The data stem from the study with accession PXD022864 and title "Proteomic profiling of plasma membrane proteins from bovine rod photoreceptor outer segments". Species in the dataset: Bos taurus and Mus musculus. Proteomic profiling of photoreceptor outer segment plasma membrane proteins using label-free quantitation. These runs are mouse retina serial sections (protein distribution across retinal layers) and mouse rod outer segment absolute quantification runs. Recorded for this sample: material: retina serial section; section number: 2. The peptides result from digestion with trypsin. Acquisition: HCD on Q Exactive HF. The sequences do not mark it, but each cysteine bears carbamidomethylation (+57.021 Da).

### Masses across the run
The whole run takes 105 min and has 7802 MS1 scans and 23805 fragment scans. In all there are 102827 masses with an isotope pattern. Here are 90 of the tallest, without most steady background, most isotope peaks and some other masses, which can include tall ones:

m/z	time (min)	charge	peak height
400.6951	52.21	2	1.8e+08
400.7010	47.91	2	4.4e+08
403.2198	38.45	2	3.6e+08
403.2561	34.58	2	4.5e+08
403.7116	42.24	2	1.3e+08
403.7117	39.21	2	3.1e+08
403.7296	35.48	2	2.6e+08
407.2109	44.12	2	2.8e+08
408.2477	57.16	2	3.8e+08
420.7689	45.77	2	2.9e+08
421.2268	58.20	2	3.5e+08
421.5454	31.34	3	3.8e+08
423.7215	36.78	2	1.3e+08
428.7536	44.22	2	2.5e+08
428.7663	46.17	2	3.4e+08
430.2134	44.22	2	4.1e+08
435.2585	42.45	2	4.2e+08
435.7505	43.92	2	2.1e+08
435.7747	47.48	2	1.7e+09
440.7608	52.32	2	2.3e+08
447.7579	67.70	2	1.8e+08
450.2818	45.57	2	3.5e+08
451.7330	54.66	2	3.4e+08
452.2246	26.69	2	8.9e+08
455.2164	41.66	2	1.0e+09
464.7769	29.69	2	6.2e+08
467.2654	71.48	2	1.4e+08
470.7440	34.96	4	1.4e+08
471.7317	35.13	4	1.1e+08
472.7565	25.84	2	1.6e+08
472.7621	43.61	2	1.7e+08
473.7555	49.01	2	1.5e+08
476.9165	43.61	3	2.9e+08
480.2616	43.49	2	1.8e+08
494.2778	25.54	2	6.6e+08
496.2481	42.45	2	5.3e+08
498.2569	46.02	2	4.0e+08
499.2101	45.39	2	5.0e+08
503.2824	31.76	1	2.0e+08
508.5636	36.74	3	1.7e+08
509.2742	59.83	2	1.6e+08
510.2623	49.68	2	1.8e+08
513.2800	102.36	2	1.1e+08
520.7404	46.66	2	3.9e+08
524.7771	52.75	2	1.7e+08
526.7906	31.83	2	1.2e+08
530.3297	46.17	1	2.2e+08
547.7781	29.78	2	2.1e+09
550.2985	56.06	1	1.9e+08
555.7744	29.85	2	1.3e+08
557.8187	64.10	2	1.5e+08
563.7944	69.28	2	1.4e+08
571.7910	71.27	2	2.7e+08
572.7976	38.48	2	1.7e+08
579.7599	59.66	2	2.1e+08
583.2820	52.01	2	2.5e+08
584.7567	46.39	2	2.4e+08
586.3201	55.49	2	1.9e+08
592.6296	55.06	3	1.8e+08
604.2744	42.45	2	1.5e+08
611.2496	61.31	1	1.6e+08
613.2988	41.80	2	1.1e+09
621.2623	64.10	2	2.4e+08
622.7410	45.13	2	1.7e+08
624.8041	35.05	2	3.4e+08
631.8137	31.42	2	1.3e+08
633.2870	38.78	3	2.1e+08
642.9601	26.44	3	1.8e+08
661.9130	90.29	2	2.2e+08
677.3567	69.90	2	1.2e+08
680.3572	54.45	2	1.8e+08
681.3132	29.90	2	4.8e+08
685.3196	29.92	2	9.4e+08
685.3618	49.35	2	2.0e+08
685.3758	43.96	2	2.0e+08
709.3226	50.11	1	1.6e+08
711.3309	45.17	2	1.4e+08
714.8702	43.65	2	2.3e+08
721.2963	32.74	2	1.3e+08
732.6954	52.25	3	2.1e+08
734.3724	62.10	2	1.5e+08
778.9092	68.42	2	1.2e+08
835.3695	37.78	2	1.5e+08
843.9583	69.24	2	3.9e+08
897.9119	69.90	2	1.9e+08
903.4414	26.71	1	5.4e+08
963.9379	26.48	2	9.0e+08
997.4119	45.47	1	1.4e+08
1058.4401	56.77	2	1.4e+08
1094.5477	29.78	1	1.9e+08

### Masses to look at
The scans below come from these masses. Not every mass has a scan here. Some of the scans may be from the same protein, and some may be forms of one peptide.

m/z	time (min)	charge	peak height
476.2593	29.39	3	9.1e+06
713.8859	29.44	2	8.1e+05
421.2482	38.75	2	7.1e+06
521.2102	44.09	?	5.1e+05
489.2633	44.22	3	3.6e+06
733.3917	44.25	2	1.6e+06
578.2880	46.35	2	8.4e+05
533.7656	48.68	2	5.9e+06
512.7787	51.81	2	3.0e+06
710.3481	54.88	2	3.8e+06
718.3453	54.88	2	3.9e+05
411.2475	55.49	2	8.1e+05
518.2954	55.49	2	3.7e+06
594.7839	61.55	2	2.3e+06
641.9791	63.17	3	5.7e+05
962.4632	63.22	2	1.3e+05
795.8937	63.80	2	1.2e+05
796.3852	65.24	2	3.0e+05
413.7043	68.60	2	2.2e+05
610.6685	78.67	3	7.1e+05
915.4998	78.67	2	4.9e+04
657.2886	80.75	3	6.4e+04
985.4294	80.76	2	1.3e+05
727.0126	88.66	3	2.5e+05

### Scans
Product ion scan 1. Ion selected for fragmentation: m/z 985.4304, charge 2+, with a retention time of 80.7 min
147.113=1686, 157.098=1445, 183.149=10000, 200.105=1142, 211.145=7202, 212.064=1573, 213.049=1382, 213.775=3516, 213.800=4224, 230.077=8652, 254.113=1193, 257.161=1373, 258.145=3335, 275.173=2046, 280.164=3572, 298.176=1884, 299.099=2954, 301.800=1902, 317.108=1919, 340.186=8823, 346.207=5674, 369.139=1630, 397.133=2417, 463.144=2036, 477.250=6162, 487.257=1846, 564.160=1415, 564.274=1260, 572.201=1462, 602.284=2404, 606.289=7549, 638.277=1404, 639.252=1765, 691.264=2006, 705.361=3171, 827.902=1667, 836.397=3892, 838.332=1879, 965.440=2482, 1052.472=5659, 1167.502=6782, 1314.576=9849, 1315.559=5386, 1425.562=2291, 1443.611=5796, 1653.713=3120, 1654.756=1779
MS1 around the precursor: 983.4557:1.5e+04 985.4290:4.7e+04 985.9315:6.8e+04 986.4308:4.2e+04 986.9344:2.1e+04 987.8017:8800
Peak labels: 147.113 y1 +K, 275.173 y2 +Q, 346.207 y3 +A, 477.250 y4 +M, 606.289 y5 +E, 705.361 y6 +V, 836.397 y7 +M, 965.440 y8 +E, 1052.472 y9 +S, 1167.502 y10 +D, 1314.576 y11 +F, 1443.611 y12 +E, 230.077 b2 +DN, 317.108 b3 +S, 257.161 y2-H2O, 258.145 y2-NH3, 212.064 b2-H2O, 213.049 b2-NH3, 299.099 b3-H2O, 397.133 b4-NH3, 638.277 b6-H2O, 183.149 PL-CO internal, 211.145 PL internal, 280.164 SPL-H2O internal, 298.176 SPL internal, 340.186 PLE internal, 487.257 PLEF internal, 602.284 PLEFD internal
Peptide matches:
* DNSPLEFDSEMVEMAQK (confident)
Protein: BBSome complex member BBS4 (Bbs4, Q8C1Z7)

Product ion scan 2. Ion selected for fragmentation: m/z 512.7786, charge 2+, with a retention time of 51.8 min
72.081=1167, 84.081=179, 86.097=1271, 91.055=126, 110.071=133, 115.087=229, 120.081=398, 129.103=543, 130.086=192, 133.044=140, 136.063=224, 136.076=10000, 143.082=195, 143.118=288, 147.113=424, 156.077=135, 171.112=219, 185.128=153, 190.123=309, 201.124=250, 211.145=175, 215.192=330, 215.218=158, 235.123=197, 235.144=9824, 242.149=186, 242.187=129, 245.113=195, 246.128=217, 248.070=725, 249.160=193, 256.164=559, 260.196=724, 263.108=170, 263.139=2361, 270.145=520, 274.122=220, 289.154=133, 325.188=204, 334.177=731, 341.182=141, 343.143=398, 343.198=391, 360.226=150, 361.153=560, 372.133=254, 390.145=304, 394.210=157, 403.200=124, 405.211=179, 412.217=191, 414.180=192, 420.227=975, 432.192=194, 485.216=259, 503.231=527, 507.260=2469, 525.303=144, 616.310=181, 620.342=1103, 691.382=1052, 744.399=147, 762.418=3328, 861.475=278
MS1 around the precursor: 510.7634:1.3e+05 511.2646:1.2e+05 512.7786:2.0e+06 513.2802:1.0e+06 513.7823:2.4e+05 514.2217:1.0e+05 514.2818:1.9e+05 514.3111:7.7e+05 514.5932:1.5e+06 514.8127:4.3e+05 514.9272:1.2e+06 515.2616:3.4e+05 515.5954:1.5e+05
Peak labels: 147.113 y1 +K, 260.196 y2 +L, 420.227 y3 +C, 507.260 y4 +S, 620.342 y5 +I, 691.382 y6 +A, 762.418 y7 +A, 861.475 y8 +V, 263.139 b2 +YV, 334.177 b3 +A, 405.211 b4 +A, 129.103 y1-H2O, 130.086 y1-NH3, 242.187 y2-H2O, 403.200 y3-NH3, 744.399 y7-H2O, 235.144 a2, 115.087 AA-CO internal, 143.082 AA internal, 143.118 VA-CO internal, 171.112 VA internal, 185.128 AI internal, 201.124 IS internal, 242.149 VAA internal, 246.128 CL-CO internal, 248.070 SC internal, 256.164 AAI internal, 274.122 CL internal, 343.143 ISC-H2O internal, 343.198 AAIS internal, 361.153 ISC internal, 432.192 AISC internal, 72.081 Imm-V, 84.081 Imm-K-NH3, 86.097 Imm-L/I, 133.044 Imm-C(cam), 136.076 Imm-Y
Peptide matches:
* YVAAISCLK (confident)
Protein: BBSome complex member BBS4 (Bbs4, Q8C1Z7)

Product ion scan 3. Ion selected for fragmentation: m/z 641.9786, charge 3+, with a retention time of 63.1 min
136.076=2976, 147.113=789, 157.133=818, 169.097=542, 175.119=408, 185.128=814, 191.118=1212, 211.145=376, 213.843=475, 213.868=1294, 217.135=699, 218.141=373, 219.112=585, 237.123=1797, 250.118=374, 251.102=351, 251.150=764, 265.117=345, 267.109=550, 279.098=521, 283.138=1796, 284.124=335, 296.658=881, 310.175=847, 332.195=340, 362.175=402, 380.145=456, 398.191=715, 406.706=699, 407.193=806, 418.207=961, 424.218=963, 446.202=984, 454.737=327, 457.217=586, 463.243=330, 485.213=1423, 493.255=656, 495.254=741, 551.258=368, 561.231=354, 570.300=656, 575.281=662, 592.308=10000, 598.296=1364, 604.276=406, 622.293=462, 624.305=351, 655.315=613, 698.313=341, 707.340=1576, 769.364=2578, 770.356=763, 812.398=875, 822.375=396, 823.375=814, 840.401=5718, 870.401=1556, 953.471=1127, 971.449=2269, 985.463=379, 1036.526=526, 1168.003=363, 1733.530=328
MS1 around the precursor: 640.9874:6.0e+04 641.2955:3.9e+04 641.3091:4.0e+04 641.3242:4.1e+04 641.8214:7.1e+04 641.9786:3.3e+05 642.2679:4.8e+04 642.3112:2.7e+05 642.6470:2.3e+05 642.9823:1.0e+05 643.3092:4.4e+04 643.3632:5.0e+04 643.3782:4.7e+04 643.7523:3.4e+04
Peak labels: 147.113 y1 +K, 310.175 y2 +Y, 424.218 y3 +N, 495.254 y4 +A, 592.308 y5 +P, 296.658 y5^2, 707.340 y6 +D, 870.401 y7 +Y, 971.449 y8 +T, 219.112 b2 +AF, 485.213 b4 +EH, 598.296 b5 +L, 655.315 b6 +G, 769.364 b7 +N, 840.401 b8 +A, 953.471 b9 +L, 407.193 y3-NH3, 575.281 y5-NH3, 823.375 b8-NH3, 1036.526 b10-H2O, 191.118 a2, 457.217 a4, 570.300 a5, 812.398 a8, 157.133 AL-CO internal, 169.097 PA internal, 185.128 AL internal, 237.123 TY-CO internal, 251.102 YD-CO internal, 251.150 HL internal, 265.117 TY internal, 267.109 EH internal, 279.098 YD internal, 283.138 PAN internal, 284.124 DPA internal, 380.145 TYD internal, 446.202 PANY internal, 136.076 Imm-Y
Peptide matches:
* AFEHLGNALTYDPANYK (confident)
Protein: BBSome complex member BBS4 (Bbs4, Q8C1Z7)

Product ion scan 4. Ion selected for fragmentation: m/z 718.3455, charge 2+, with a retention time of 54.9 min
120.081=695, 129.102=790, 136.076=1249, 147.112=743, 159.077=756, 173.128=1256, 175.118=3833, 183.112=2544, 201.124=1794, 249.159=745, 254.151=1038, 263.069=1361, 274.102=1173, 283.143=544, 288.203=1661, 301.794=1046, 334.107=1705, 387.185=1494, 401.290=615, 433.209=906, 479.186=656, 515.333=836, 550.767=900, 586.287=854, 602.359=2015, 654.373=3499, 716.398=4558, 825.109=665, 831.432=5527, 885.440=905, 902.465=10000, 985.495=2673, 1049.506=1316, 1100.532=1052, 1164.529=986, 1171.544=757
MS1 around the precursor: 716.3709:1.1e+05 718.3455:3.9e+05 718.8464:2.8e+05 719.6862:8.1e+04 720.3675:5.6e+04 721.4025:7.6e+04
Peak labels: 175.118 y1 +R, 288.203 y2 +I, 401.290 y3 +L, 515.333 y4 +N, 602.359 y5 +S, 716.398 y6 +N, 831.432 y7 +D, 902.465 y8 +A, 1049.506 y9 +M[Oxidation], 1164.529 y10 +D, 201.124 b2 +LS, 387.185 b4 +AD, 885.440 y8-NH3, 1100.532 y10-CH4SO, 183.112 b2-H2O, 254.151 b3-H2O, 173.128 a2, 159.077 SA internal, 263.069 DM[Oxidation] internal, 274.102 SAD internal, 334.107 ADM[Oxidation] internal
Peptide matches:
* LSADM[Oxidation]ADNSNLIR (confident)
Protein: BBSome complex member BBS2 (Bbs2, Q9CWF6)

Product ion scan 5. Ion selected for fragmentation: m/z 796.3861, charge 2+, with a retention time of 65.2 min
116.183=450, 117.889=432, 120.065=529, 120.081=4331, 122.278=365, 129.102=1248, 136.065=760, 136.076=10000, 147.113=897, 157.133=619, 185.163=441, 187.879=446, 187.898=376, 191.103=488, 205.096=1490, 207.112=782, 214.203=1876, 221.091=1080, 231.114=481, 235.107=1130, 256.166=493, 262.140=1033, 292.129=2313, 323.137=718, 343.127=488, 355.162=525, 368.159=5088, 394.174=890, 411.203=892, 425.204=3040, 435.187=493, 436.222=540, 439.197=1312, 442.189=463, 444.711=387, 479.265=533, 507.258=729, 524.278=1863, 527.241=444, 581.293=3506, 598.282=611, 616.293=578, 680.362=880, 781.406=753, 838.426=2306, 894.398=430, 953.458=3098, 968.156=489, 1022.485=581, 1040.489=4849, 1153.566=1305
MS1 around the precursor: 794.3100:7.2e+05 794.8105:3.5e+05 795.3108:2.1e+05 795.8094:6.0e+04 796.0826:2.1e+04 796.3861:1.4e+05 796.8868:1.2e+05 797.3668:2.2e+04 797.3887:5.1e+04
Peak labels: 147.113 y1 +K, 262.140 y2 +D, 425.204 y3 +Y, 524.278 y4 +V, 581.293 y5 +G, 680.362 y6 +V, 781.406 y7 +T, 838.426 y8 +G, 953.458 y9 +N[Deamidated], 1040.489 y10 +S, 1153.566 y11 +L, 205.096 b2 +FG, 368.159 b3 +Y, 439.197 b4 +A, 129.102 y1-H2O, 411.203 y8-NH3^2, 1022.485 y10-H2O, 894.398 b9-H2O, 207.112 YA-CO internal, 221.091 GY internal, 235.107 YA internal, 256.166 VGV internal, 292.129 GYA internal, 435.187 GVYD internal, 120.081 Imm-F, 136.076 Imm-Y
Peptide matches:
* FGYALSN[Deamidated]GTVGVYDK (confident)
Protein: BBSome complex member BBS2 (Bbs2, Q9CWF6)

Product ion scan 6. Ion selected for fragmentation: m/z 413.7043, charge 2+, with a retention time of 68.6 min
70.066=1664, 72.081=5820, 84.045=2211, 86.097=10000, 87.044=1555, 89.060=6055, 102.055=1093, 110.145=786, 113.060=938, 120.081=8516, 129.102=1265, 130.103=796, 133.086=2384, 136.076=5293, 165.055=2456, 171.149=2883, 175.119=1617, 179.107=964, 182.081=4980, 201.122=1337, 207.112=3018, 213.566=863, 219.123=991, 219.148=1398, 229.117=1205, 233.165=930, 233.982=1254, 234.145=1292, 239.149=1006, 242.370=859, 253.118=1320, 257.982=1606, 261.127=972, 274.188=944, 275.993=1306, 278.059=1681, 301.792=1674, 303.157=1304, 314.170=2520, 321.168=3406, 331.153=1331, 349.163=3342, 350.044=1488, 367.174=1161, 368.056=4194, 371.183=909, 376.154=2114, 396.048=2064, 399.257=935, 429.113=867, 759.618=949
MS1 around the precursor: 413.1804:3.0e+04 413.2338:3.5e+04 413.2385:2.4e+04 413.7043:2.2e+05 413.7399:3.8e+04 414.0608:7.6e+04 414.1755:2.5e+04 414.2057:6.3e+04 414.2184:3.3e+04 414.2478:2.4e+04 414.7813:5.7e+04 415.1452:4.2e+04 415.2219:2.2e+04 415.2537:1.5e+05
Peak labels: no assignments
Peptide matches: none found

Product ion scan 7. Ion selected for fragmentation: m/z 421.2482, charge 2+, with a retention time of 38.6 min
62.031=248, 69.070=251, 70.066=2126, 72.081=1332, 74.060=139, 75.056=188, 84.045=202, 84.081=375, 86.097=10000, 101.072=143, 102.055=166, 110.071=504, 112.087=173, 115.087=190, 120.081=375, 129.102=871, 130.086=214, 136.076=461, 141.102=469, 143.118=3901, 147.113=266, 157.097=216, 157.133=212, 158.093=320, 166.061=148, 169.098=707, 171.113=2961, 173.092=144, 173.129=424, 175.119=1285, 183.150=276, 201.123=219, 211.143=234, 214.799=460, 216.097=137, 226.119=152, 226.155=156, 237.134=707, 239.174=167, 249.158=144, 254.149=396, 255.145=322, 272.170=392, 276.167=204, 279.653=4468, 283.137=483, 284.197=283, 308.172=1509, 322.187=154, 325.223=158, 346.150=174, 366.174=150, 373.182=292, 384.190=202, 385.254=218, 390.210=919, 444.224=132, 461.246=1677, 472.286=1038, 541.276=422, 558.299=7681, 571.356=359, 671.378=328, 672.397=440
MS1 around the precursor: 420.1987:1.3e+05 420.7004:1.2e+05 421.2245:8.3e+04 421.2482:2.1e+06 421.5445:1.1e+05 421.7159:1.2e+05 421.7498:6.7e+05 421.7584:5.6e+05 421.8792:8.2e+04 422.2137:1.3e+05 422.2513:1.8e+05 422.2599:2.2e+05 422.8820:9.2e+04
Peak labels: 175.119 y1 +R, 276.167 y2 +T, 390.210 y3 +N, 461.246 y4 +A, 558.299 y5 +P, 279.653 y5^2, 671.378 y6 +I, 171.113 b2 +GI, 284.197 b3 +I, 158.093 y1-NH3, 373.182 y3-NH3, 444.224 y4-NH3, 541.276 y5-NH3, 143.118 a2, 141.102 PA-CO internal, 169.098 PA internal, 183.150 IP-CO internal, 211.143 IP internal, 216.097 NT internal, 384.190 PANT internal, 70.066 Imm-P, 74.060 Imm-T, 86.097 Imm-L/I, 112.087 Imm-R-NH3
Peptide matches:
* GIIPANTR (confident)
Protein: BBSome complex member BBS2 (Bbs2, Q9CWF6)

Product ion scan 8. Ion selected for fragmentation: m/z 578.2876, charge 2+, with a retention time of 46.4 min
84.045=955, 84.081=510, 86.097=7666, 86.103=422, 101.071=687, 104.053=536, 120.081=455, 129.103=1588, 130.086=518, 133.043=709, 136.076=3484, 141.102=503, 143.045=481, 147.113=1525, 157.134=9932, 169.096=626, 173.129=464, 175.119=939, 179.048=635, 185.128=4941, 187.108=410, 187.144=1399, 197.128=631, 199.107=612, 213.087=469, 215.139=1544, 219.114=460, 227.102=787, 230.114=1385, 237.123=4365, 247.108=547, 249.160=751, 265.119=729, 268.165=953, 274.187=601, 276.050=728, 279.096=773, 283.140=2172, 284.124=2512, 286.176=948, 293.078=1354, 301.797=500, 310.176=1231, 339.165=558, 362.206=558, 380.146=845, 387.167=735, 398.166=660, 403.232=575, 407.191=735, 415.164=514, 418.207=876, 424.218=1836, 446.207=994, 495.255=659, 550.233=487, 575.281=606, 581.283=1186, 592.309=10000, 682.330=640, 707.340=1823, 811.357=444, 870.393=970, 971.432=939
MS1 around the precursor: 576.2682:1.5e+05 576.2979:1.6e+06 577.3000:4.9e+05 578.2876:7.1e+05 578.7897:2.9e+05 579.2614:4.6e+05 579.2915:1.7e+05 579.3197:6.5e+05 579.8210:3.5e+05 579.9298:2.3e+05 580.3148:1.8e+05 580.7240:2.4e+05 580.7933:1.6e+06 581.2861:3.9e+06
Compared with scan 3, the neutral mass is about 768.35 Da lighter. The peaks in common include scan 3's y1, y2, y3, y4, y5, y6 and y7.
Peak labels: 147.113 y1 +K, 310.176 y2 +Y, 424.218 y3 +N, 495.255 y4 +A, 592.309 y5 +P, 707.340 y6 +D, 870.393 y7 +Y, 185.128 b2 +AL, 286.176 b3 +T, 129.103 y1-H2O, 130.086 y1-NH3, 407.191 y3-NH3, 575.281 y5-NH3, 268.165 b3-H2O, 157.134 a2, 141.102 PA-CO internal, 169.096 PA internal, 187.144 LT-CO internal, 197.128 LT-H2O internal, 213.087 DP internal, 215.139 LT internal, 237.123 TY-CO internal, 247.108 TY-H2O internal, 265.119 TY internal, 279.096 YD internal, 283.140 PAN internal, 284.124 DPA internal, 380.146 TYD internal, 398.166 DPAN internal, 84.081 Imm-K-NH3, 86.097 Imm-L/I, 136.076 Imm-Y
Peptide matches:
* ALTYDPANYK (confident)
Protein: BBSome complex member BBS4 (Bbs4, Q8C1Z7)

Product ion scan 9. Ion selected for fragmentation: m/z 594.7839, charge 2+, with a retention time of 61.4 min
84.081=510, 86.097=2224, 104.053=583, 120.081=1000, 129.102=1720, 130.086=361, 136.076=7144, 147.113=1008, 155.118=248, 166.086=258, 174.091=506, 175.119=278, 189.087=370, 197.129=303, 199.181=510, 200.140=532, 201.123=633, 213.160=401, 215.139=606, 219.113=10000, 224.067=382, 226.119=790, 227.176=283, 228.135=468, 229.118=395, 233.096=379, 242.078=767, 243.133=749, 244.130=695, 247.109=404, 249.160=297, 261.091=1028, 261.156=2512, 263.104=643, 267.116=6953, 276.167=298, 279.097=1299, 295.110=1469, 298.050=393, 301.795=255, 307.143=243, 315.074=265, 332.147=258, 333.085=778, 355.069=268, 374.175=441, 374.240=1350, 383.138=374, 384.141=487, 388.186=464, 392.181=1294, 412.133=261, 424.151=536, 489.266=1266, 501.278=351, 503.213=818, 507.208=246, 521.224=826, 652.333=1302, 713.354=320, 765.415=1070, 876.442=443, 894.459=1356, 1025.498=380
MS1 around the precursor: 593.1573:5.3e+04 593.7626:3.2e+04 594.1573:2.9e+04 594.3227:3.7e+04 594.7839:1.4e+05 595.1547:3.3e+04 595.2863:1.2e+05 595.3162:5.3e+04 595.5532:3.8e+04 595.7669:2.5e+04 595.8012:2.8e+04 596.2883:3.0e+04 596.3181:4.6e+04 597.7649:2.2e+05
Peak labels: 147.113 y1 +K, 261.156 y2 +N, 374.240 y3 +L, 489.266 y4 +D, 652.333 y5 +Y, 765.415 y6 +L, 894.459 y7 +E, 1025.498 y8 +M, 295.110 b2 +YM, 424.151 b3 +E, 129.102 y1-H2O, 130.086 y1-NH3, 244.130 y2-NH3, 876.442 y7-H2O, 267.116 a2, 200.140 LN-CO internal, 201.123 DL-CO internal, 215.139 EL-CO internal, 228.135 LN internal, 229.118 DL internal, 233.096 ME-CO internal, 243.133 EL internal, 261.091 ME internal, 279.097 YD internal, 374.175 MEL internal, 392.181 LYD internal, 521.224 ELYD internal, 84.081 Imm-K-NH3, 86.097 Imm-L/I, 104.053 Imm-M, 136.076 Imm-Y
Peptide matches:
* YMELYDLNK (confident)
Protein: BBSome complex member BBS2 (Bbs2, Q9CWF6)

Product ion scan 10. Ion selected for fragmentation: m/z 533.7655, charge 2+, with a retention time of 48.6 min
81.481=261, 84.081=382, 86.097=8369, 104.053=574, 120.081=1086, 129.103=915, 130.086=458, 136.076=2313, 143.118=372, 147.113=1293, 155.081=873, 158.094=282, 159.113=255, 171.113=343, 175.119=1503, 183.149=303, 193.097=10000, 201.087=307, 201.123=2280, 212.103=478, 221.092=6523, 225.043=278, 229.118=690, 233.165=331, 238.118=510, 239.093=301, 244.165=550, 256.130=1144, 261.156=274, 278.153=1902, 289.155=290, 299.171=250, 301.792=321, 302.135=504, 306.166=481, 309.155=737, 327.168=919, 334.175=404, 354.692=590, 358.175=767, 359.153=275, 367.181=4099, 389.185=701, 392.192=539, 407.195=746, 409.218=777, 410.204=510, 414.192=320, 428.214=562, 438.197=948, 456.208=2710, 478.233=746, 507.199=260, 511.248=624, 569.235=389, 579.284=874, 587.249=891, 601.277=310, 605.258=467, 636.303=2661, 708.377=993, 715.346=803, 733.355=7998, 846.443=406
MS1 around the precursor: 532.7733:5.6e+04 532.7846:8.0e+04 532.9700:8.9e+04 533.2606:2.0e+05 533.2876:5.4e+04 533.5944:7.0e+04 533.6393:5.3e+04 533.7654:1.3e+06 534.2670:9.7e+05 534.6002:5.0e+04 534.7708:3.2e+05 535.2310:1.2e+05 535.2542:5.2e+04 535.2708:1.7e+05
Peak labels: 147.113 y1 +K, 278.153 y2 +M, 407.195 y3 +E, 478.233 y4 +A, 579.284 y5 +T, 636.303 y6 +G, 733.355 y7 +P, 367.181 y7^2, 846.443 y8 +L, 221.092 b2 +GY, 334.175 b3 +L, 129.103 y1-H2O, 130.086 y1-NH3, 389.185 y3-H2O, 715.346 y7-H2O, 358.175 y7-H2O^2, 193.097 a2, 155.081 PG internal, 201.087 AE internal, 238.118 PGT-H2O internal, 256.130 PGT internal, 302.135 TAE internal, 327.168 PGTA internal, 456.208 PGTAE internal, 587.249 PGTAEM internal, 84.081 Imm-K-NH3, 86.097 Imm-L/I, 104.053 Imm-M, 136.076 Imm-Y
Peptide matches:
* GYLPGTAEMK (confident)
Protein: BBSome complex member BBS2 (Bbs2, Q9CWF6)

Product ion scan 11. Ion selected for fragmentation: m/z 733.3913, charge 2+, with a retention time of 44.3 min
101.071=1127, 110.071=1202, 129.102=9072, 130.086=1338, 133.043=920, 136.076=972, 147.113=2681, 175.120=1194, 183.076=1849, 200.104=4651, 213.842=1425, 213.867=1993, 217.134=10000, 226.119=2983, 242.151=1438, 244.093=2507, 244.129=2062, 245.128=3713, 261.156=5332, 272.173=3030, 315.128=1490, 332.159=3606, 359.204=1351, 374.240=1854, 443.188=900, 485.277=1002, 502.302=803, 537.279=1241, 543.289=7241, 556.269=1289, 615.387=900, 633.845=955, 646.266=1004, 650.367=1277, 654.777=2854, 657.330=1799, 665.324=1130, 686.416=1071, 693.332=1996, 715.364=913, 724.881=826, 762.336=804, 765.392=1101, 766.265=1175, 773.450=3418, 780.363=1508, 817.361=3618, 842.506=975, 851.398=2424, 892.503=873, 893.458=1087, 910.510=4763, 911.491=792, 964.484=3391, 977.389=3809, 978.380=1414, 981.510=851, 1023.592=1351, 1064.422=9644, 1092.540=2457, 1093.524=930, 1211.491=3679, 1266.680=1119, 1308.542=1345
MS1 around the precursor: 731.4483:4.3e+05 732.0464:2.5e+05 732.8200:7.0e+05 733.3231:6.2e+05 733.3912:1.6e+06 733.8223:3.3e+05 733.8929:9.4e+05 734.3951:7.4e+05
Peak labels: 147.113 y1 +K, 261.156 y2 +N, 374.240 y3 +L, 502.302 y4 +Q, 615.387 y5 +L, 686.416 y6 +A, 773.450 y7 +S, 910.510 y8 +H, 1023.592 y9 +L, 1266.680 y11 +DQ, 633.845 y11^2, 200.104 b2 +AQ, 315.128 b3 +D, 443.188 b4 +Q, 556.269 b5 +L, 693.332 b6 +H, 780.363 b7 +S, 851.398 b8 +A, 964.484 b9 +L, 1092.540 b10 +Q, 129.102 y1-H2O, 130.086 y1-NH3, 244.129 y2-NH3, 485.277 y4-NH3, 892.503 y8-H2O, 183.076 b2-NH3, 724.881 prec-NH3^2, 101.071 Imm-Q, 110.071 Imm-H
Peptide matches:
* AQDQLHSALQLNK (confident)
Protein: BBSome complex member BBS4 (Bbs4, Q8C1Z7)

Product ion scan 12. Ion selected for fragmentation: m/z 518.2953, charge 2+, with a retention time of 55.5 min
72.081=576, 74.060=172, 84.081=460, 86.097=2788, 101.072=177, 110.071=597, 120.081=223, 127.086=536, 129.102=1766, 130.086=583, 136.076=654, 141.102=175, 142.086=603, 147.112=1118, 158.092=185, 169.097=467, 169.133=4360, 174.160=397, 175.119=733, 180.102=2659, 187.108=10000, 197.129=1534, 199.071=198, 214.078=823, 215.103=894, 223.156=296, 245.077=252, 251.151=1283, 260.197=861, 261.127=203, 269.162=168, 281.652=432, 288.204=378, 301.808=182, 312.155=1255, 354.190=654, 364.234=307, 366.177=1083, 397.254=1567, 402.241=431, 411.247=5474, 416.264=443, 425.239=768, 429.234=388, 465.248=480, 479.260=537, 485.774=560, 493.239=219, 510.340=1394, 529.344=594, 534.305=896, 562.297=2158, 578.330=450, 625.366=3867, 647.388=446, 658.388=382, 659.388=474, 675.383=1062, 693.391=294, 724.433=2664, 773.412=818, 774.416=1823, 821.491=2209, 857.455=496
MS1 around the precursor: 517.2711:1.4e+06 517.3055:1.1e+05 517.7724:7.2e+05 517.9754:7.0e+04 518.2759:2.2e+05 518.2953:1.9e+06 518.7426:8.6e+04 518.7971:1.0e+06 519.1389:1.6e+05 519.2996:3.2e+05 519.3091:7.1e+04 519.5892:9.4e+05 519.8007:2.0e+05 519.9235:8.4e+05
Peak labels: 147.112 y1 +K, 260.197 y2 +L, 397.254 y3 +H, 510.340 y4 +L, 625.366 y5 +D, 724.433 y6 +V, 821.491 y7 +P, 411.247 y7^2, 215.103 b2 +DV, 312.155 b3 +P, 129.102 y1-H2O, 130.086 y1-NH3, 402.241 y7-H2O^2, 187.108 a2, 169.133 VP-CO internal, 197.129 VP internal, 223.156 LH-CO internal, 251.151 LH internal, 364.234 LHL internal, 366.177 DLH internal, 425.239 PVDL internal, 465.248 VDLH internal, 479.260 DLHL internal, 562.297 PVDLH internal, 675.383 PVDLHL internal, 72.081 Imm-V, 84.081 Imm-K-NH3, 86.097 Imm-L/I, 110.071 Imm-H
Peptide matches:
* DVPVDLHLK (confident)
Protein: BBSome complex member BBS2 (Bbs2, Q9CWF6)
Probably co-isolated: LM[Oxidation]DELQLR (2+), giving 175.119 y1, 261.127 b2, 288.204 y2, 416.264 y3, 529.344 y4, 658.388 y5, 773.412 y6

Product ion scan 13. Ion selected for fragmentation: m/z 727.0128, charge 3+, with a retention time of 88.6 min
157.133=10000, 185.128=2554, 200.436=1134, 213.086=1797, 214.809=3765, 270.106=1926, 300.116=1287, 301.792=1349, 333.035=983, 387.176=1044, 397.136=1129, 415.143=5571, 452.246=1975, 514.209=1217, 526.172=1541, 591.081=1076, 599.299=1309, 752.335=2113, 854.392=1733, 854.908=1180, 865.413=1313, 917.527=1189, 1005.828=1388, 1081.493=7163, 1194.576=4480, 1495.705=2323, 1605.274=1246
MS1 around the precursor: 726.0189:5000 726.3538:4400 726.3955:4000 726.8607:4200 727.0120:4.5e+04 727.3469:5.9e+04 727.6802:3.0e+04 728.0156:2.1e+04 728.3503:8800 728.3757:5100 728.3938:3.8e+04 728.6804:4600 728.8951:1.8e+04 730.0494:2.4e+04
Peak labels: 452.246 y4, 752.335 y6 +M[Oxidation]H[Oxidation], 865.413 y7 +I, 1081.493 y9 +SE, 1194.576 y10 +L, 1495.705 y13 +SDV, 854.392 y15^2 +PD, 185.128 b2 +AI, 157.133 a2, 213.086 PD internal, 300.116 PDS internal, 415.143 PDSD internal, 514.209 PDSDV internal
Peptide matches:
* AIGTEPDSDVLSEIM[Oxidation]H[Oxidation]SFAK (possible)
Protein: Importin-5 (Ipo5, Q8BKC5), if the peptide is right

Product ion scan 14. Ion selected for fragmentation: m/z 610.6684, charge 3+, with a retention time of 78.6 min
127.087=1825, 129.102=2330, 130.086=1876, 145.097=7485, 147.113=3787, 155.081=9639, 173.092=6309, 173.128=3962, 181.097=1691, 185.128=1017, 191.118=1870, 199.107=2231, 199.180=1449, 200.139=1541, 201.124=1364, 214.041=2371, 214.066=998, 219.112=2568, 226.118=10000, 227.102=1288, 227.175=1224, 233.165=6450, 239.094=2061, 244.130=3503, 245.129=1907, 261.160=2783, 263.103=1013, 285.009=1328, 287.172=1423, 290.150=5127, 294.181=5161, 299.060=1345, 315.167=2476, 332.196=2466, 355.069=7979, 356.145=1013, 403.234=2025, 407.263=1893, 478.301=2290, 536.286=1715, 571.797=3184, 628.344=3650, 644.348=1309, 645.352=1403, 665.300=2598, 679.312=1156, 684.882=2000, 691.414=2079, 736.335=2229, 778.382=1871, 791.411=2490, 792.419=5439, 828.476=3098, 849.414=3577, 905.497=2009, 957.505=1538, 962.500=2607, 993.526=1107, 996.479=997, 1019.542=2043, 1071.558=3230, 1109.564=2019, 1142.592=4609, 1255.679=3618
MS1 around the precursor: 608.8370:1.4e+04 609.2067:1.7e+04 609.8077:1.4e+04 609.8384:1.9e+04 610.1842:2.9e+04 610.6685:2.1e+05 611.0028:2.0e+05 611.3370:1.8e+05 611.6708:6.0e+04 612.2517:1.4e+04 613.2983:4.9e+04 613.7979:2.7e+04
Peak labels: 147.113 y1 +K, 294.181 y2 +F, 407.263 y3 +L, 478.301 y4 +A, 691.414 y6 +NV, 828.476 y7 +H, 957.505 y8 +E, 1071.558 y9 +N, 536.286 y9^2, 1142.592 y10 +A, 571.797 y10^2, 1255.679 y11 +L, 628.344 y11^2, 684.882 y12^2 +I, 173.092 b2 +AT, 244.130 b3 +A, 315.167 b4 +A, 129.102 y1-H2O, 130.086 y1-NH3, 155.081 b2-H2O, 226.118 b3-H2O, 145.097 a2, 287.172 a4, 185.128 LA internal, 191.118 AF-CO internal, 199.180 IL-CO internal, 219.112 AF internal, 227.175 IL internal, 233.165 FI-CO internal, 261.160 FI internal, 290.150 AAF internal, 332.196 AFI internal, 403.234 AAFI internal
Peptide matches:
* ATAAFILANEHNVALFK (confident)
Protein: Importin-5 (Ipo5, Q8BKC5)

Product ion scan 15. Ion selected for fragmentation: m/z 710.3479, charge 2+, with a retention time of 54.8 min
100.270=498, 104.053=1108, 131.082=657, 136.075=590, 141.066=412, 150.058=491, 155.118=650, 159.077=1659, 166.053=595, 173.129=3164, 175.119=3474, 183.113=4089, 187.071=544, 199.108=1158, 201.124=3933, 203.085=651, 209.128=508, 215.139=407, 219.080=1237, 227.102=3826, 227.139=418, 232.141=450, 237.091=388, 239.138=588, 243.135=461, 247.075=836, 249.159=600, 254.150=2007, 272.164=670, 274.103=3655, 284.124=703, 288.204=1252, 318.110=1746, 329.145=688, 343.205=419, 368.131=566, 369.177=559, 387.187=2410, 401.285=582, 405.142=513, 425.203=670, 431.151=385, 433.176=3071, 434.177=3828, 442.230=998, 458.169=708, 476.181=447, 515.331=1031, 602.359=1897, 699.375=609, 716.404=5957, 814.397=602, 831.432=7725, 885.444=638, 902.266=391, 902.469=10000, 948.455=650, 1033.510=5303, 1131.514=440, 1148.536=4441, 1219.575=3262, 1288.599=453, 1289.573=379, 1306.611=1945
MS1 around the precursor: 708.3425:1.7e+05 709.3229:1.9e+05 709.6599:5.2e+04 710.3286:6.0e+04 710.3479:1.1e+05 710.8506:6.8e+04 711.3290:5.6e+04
Relative to scan 4, the neutral mass is about 16.00 Da lighter. Shared peaks include scan 4's y1, y2, y3, y4, y5, y6, y7 and y8. Moved by the same mass: scan 4's y9 to 1033.510, y10 to 1148.536.
Peak labels: 175.119 y1 +R, 288.204 y2 +I, 401.285 y3 +L, 515.331 y4 +N, 602.359 y5 +S, 716.404 y6 +N, 831.432 y7 +D, 902.469 y8 +A, 1033.510 y9 +M, 1148.536 y10 +D, 1219.575 y11 +A, 1306.611 y12 +S, 201.124 b2 +LS, 387.187 b4 +AD, 699.375 y6-NH3, 885.444 y8-NH3, 1131.514 y10-NH3, 1288.599 y12-H2O, 1289.573 y12-NH3, 183.113 b2-H2O, 254.150 b3-H2O, 369.177 b4-H2O, 173.129 a2, 131.082 SA-CO internal, 141.066 SA-H2O internal, 159.077 SA internal, 187.071 AD internal, 203.085 MA internal, 219.080 DM-CO internal, 247.075 DM internal, 274.103 SAD internal, 318.110 ADM internal, 405.142 SADM internal, 431.151 DNSN internal, 104.053 Imm-M
Peptide matches:
* LSADMADNSNLIR (confident)
Protein: BBSome complex member BBS2 (Bbs2, Q9CWF6)

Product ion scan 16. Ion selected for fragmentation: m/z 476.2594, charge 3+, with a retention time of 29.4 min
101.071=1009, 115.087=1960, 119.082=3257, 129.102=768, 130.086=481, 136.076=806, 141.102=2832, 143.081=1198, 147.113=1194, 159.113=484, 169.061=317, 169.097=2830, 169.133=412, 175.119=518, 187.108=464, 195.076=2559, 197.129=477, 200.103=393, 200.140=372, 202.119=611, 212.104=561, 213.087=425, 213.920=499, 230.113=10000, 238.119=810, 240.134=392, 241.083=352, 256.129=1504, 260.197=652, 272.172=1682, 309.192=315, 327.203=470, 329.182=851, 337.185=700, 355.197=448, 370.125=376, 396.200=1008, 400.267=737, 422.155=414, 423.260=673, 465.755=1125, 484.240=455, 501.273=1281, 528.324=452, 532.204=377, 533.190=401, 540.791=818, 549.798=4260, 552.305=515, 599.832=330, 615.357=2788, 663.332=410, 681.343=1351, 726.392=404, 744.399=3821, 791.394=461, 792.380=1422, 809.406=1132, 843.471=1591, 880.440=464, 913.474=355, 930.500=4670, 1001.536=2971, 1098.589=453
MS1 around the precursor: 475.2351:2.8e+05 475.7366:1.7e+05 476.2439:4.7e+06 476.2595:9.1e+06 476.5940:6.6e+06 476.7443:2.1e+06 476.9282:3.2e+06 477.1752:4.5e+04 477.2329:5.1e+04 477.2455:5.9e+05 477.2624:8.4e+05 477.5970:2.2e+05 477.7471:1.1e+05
Peak labels: 175.119 y1 +R, 272.172 y2 +P, 400.267 y3 +K, 528.324 y4 +Q, 615.357 y5 +S, 744.399 y6 +E, 843.471 y7 +V, 930.500 y8 +S, 465.755 y8^2, 1001.536 y9 +A, 501.273 y9^2, 1098.589 y10 +P, 549.798 y10^2, 230.113 b2 +TQ, 329.182 b3 +V, 726.392 y6-H2O, 913.474 y8-NH3, 540.791 y10-H2O^2, 212.104 b2-H2O, 213.087 b2-NH3, 202.119 a2, 141.102 PA-CO internal, 159.113 SV-CO internal, 169.097 PA internal, 169.133 VP-CO internal, 187.108 SV internal, 197.129 VP internal, 238.119 PAS-H2O internal, 256.129 PAS internal, 355.197 VPAS internal, 484.240 PASVE internal, 101.071 Imm-Q
Peptide matches:
* TQVPASVESQKPR (confident)
Protein: BBSome complex member BBS4 (Bbs4, Q8C1Z7)
Probably co-isolated: AAQEEYIK (2+), giving 143.081 b2, 147.113 y1, 260.197 y2, 423.260 y3, 552.305 y4, 681.343 y5, 809.406 y6, 880.440 y7

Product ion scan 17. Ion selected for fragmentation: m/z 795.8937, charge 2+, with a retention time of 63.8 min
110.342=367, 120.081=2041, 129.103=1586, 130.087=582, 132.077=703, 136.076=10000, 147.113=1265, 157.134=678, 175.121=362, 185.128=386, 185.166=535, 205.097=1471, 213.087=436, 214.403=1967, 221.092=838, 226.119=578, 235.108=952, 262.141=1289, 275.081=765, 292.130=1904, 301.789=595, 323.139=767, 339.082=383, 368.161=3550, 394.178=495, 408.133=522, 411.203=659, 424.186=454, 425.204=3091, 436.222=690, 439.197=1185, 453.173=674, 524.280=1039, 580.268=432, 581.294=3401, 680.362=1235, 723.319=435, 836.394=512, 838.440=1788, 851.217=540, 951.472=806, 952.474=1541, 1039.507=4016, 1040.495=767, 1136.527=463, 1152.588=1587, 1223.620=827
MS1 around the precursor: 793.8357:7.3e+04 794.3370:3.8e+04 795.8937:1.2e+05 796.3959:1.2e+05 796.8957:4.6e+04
Relative to scan 5, the neutral mass is about 0.98 Da lighter. Shared peaks include that scan's b2, b3, b4, y1, y2, y3, y5 and y6. Moved by the same mass: that scan's y9 to 952.474, y10 to 1039.507, y11 to 1152.588.
Peak labels: 147.113 y1 +K, 262.141 y2 +D, 425.204 y3 +Y, 581.294 y5 +GV, 680.362 y6 +V, 952.474 y9 +NGT, 1039.507 y10 +S, 1152.588 y11 +L, 1223.620 y12 +A, 205.097 b2 +FG, 368.161 b3 +Y, 439.197 b4 +A, 129.103 y1-H2O, 130.087 y1-NH3, 411.203 y8-NH3^2, 157.134 AL-CO internal, 185.128 AL internal, 221.092 GY internal, 235.108 YA internal, 292.130 GYA internal, 120.081 Imm-F, 136.076 Imm-Y
Peptide matches:
* FGYALSNGTVGVYDK (confident)
Protein: BBSome complex member BBS2 (Bbs2, Q9CWF6)

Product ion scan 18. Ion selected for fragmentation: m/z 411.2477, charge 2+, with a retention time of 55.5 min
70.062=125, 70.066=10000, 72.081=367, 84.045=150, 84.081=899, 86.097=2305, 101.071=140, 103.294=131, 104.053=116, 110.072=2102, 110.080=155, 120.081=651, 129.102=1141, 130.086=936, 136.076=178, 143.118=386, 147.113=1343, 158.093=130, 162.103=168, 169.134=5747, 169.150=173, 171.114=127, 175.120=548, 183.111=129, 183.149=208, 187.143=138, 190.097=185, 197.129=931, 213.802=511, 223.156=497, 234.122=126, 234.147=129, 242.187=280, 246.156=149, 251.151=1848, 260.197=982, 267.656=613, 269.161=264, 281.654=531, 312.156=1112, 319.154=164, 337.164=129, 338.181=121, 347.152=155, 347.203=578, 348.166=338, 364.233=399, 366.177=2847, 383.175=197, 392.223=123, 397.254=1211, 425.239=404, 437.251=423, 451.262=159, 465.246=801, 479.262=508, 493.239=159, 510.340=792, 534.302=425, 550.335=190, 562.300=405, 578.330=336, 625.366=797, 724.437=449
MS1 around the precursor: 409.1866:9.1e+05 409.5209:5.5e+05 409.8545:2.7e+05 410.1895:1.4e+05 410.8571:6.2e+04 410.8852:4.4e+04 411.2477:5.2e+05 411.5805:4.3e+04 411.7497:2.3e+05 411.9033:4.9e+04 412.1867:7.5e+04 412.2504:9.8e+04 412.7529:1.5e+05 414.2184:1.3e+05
Compared with scan 12, the neutral mass is about 214.10 Da lighter. The two peak together, so the shorter may have broken off the longer in the ion source. The peaks in common include that scan's y1, y2, y3, y4, y5 and y6.
Peak labels: 147.113 y1 +K, 260.197 y2 +L, 397.254 y3 +H, 510.340 y4 +L, 625.366 y5 +D, 724.437 y6 +V, 197.129 b2 +PV, 312.156 b3 +D, 425.239 b4 +L, 562.300 b5 +H, 281.654 b5^2, 129.102 y1-H2O, 130.086 y1-NH3, 242.187 y2-H2O, 169.134 a2, 534.302 a5, 223.156 LH-CO internal, 251.151 LH internal, 364.233 LHL internal, 366.177 DLH internal, 465.246 VDLH internal, 479.262 DLHL internal, 70.066 Imm-P, 72.081 Imm-V, 84.081 Imm-K-NH3, 86.097 Imm-L/I, 110.072 Imm-H
Peptide matches:
* PVDLHLK (confident)
Protein: BBSome complex member BBS2 (Bbs2, Q9CWF6)

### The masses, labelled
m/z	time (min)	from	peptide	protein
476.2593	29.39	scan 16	TQVPASVESQKPR	Bbs4
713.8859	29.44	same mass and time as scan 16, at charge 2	TQVPASVESQKPR	Bbs4
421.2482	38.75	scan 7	GIIPANTR	Bbs2
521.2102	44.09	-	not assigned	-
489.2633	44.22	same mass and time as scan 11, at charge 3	AQDQLHSALQLNK	Bbs4
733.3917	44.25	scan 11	AQDQLHSALQLNK	Bbs4
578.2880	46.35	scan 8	ALTYDPANYK	Bbs4
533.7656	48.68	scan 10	GYLPGTAEMK	Bbs2
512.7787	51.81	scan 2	YVAAISCLK	Bbs4
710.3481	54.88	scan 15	LSADMADNSNLIR	Bbs2
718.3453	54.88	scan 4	LSADM[Oxidation]ADNSNLIR	Bbs2
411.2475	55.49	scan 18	PVDLHLK	Bbs2
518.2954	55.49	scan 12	DVPVDLHLK	Bbs2
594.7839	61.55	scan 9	YMELYDLNK	Bbs2
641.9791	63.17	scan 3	AFEHLGNALTYDPANYK	Bbs4
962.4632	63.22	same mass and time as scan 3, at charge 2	AFEHLGNALTYDPANYK	Bbs4
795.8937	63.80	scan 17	FGYALSNGTVGVYDK	Bbs2
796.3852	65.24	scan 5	FGYALSN[Deamidated]GTVGVYDK	Bbs2
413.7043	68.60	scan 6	not assigned	-
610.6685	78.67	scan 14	ATAAFILANEHNVALFK	Ipo5
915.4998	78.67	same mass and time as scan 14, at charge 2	ATAAFILANEHNVALFK	Ipo5
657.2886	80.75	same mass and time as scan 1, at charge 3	DNSPLEFDSEMVEMAQK	Bbs4
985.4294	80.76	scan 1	DNSPLEFDSEMVEMAQK	Bbs4
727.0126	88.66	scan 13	AIGTEPDSDVLSEIM[Oxidation]H[Oxidation]SFAK (only a guess)	Ipo5, if the peptide is right

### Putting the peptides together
- Scans 1, 2, 3, 8, 11 and 16: 6 peptides of BBSome complex member BBS4 (Bbs4, Q8C1Z7). These scans cover residues 10-22, 154-166, 221-237, 286-294 and 407-423 of its 520 residues.
- Scans 4, 5, 7, 9, 10, 12, 15, 17 and 18: 7 peptides of BBSome complex member BBS2 (Bbs2, Q9CWF6). These scans cover residues 217-231, 316-325, 375-382, 450-458, 610-622 and 644-652 of its 721 residues.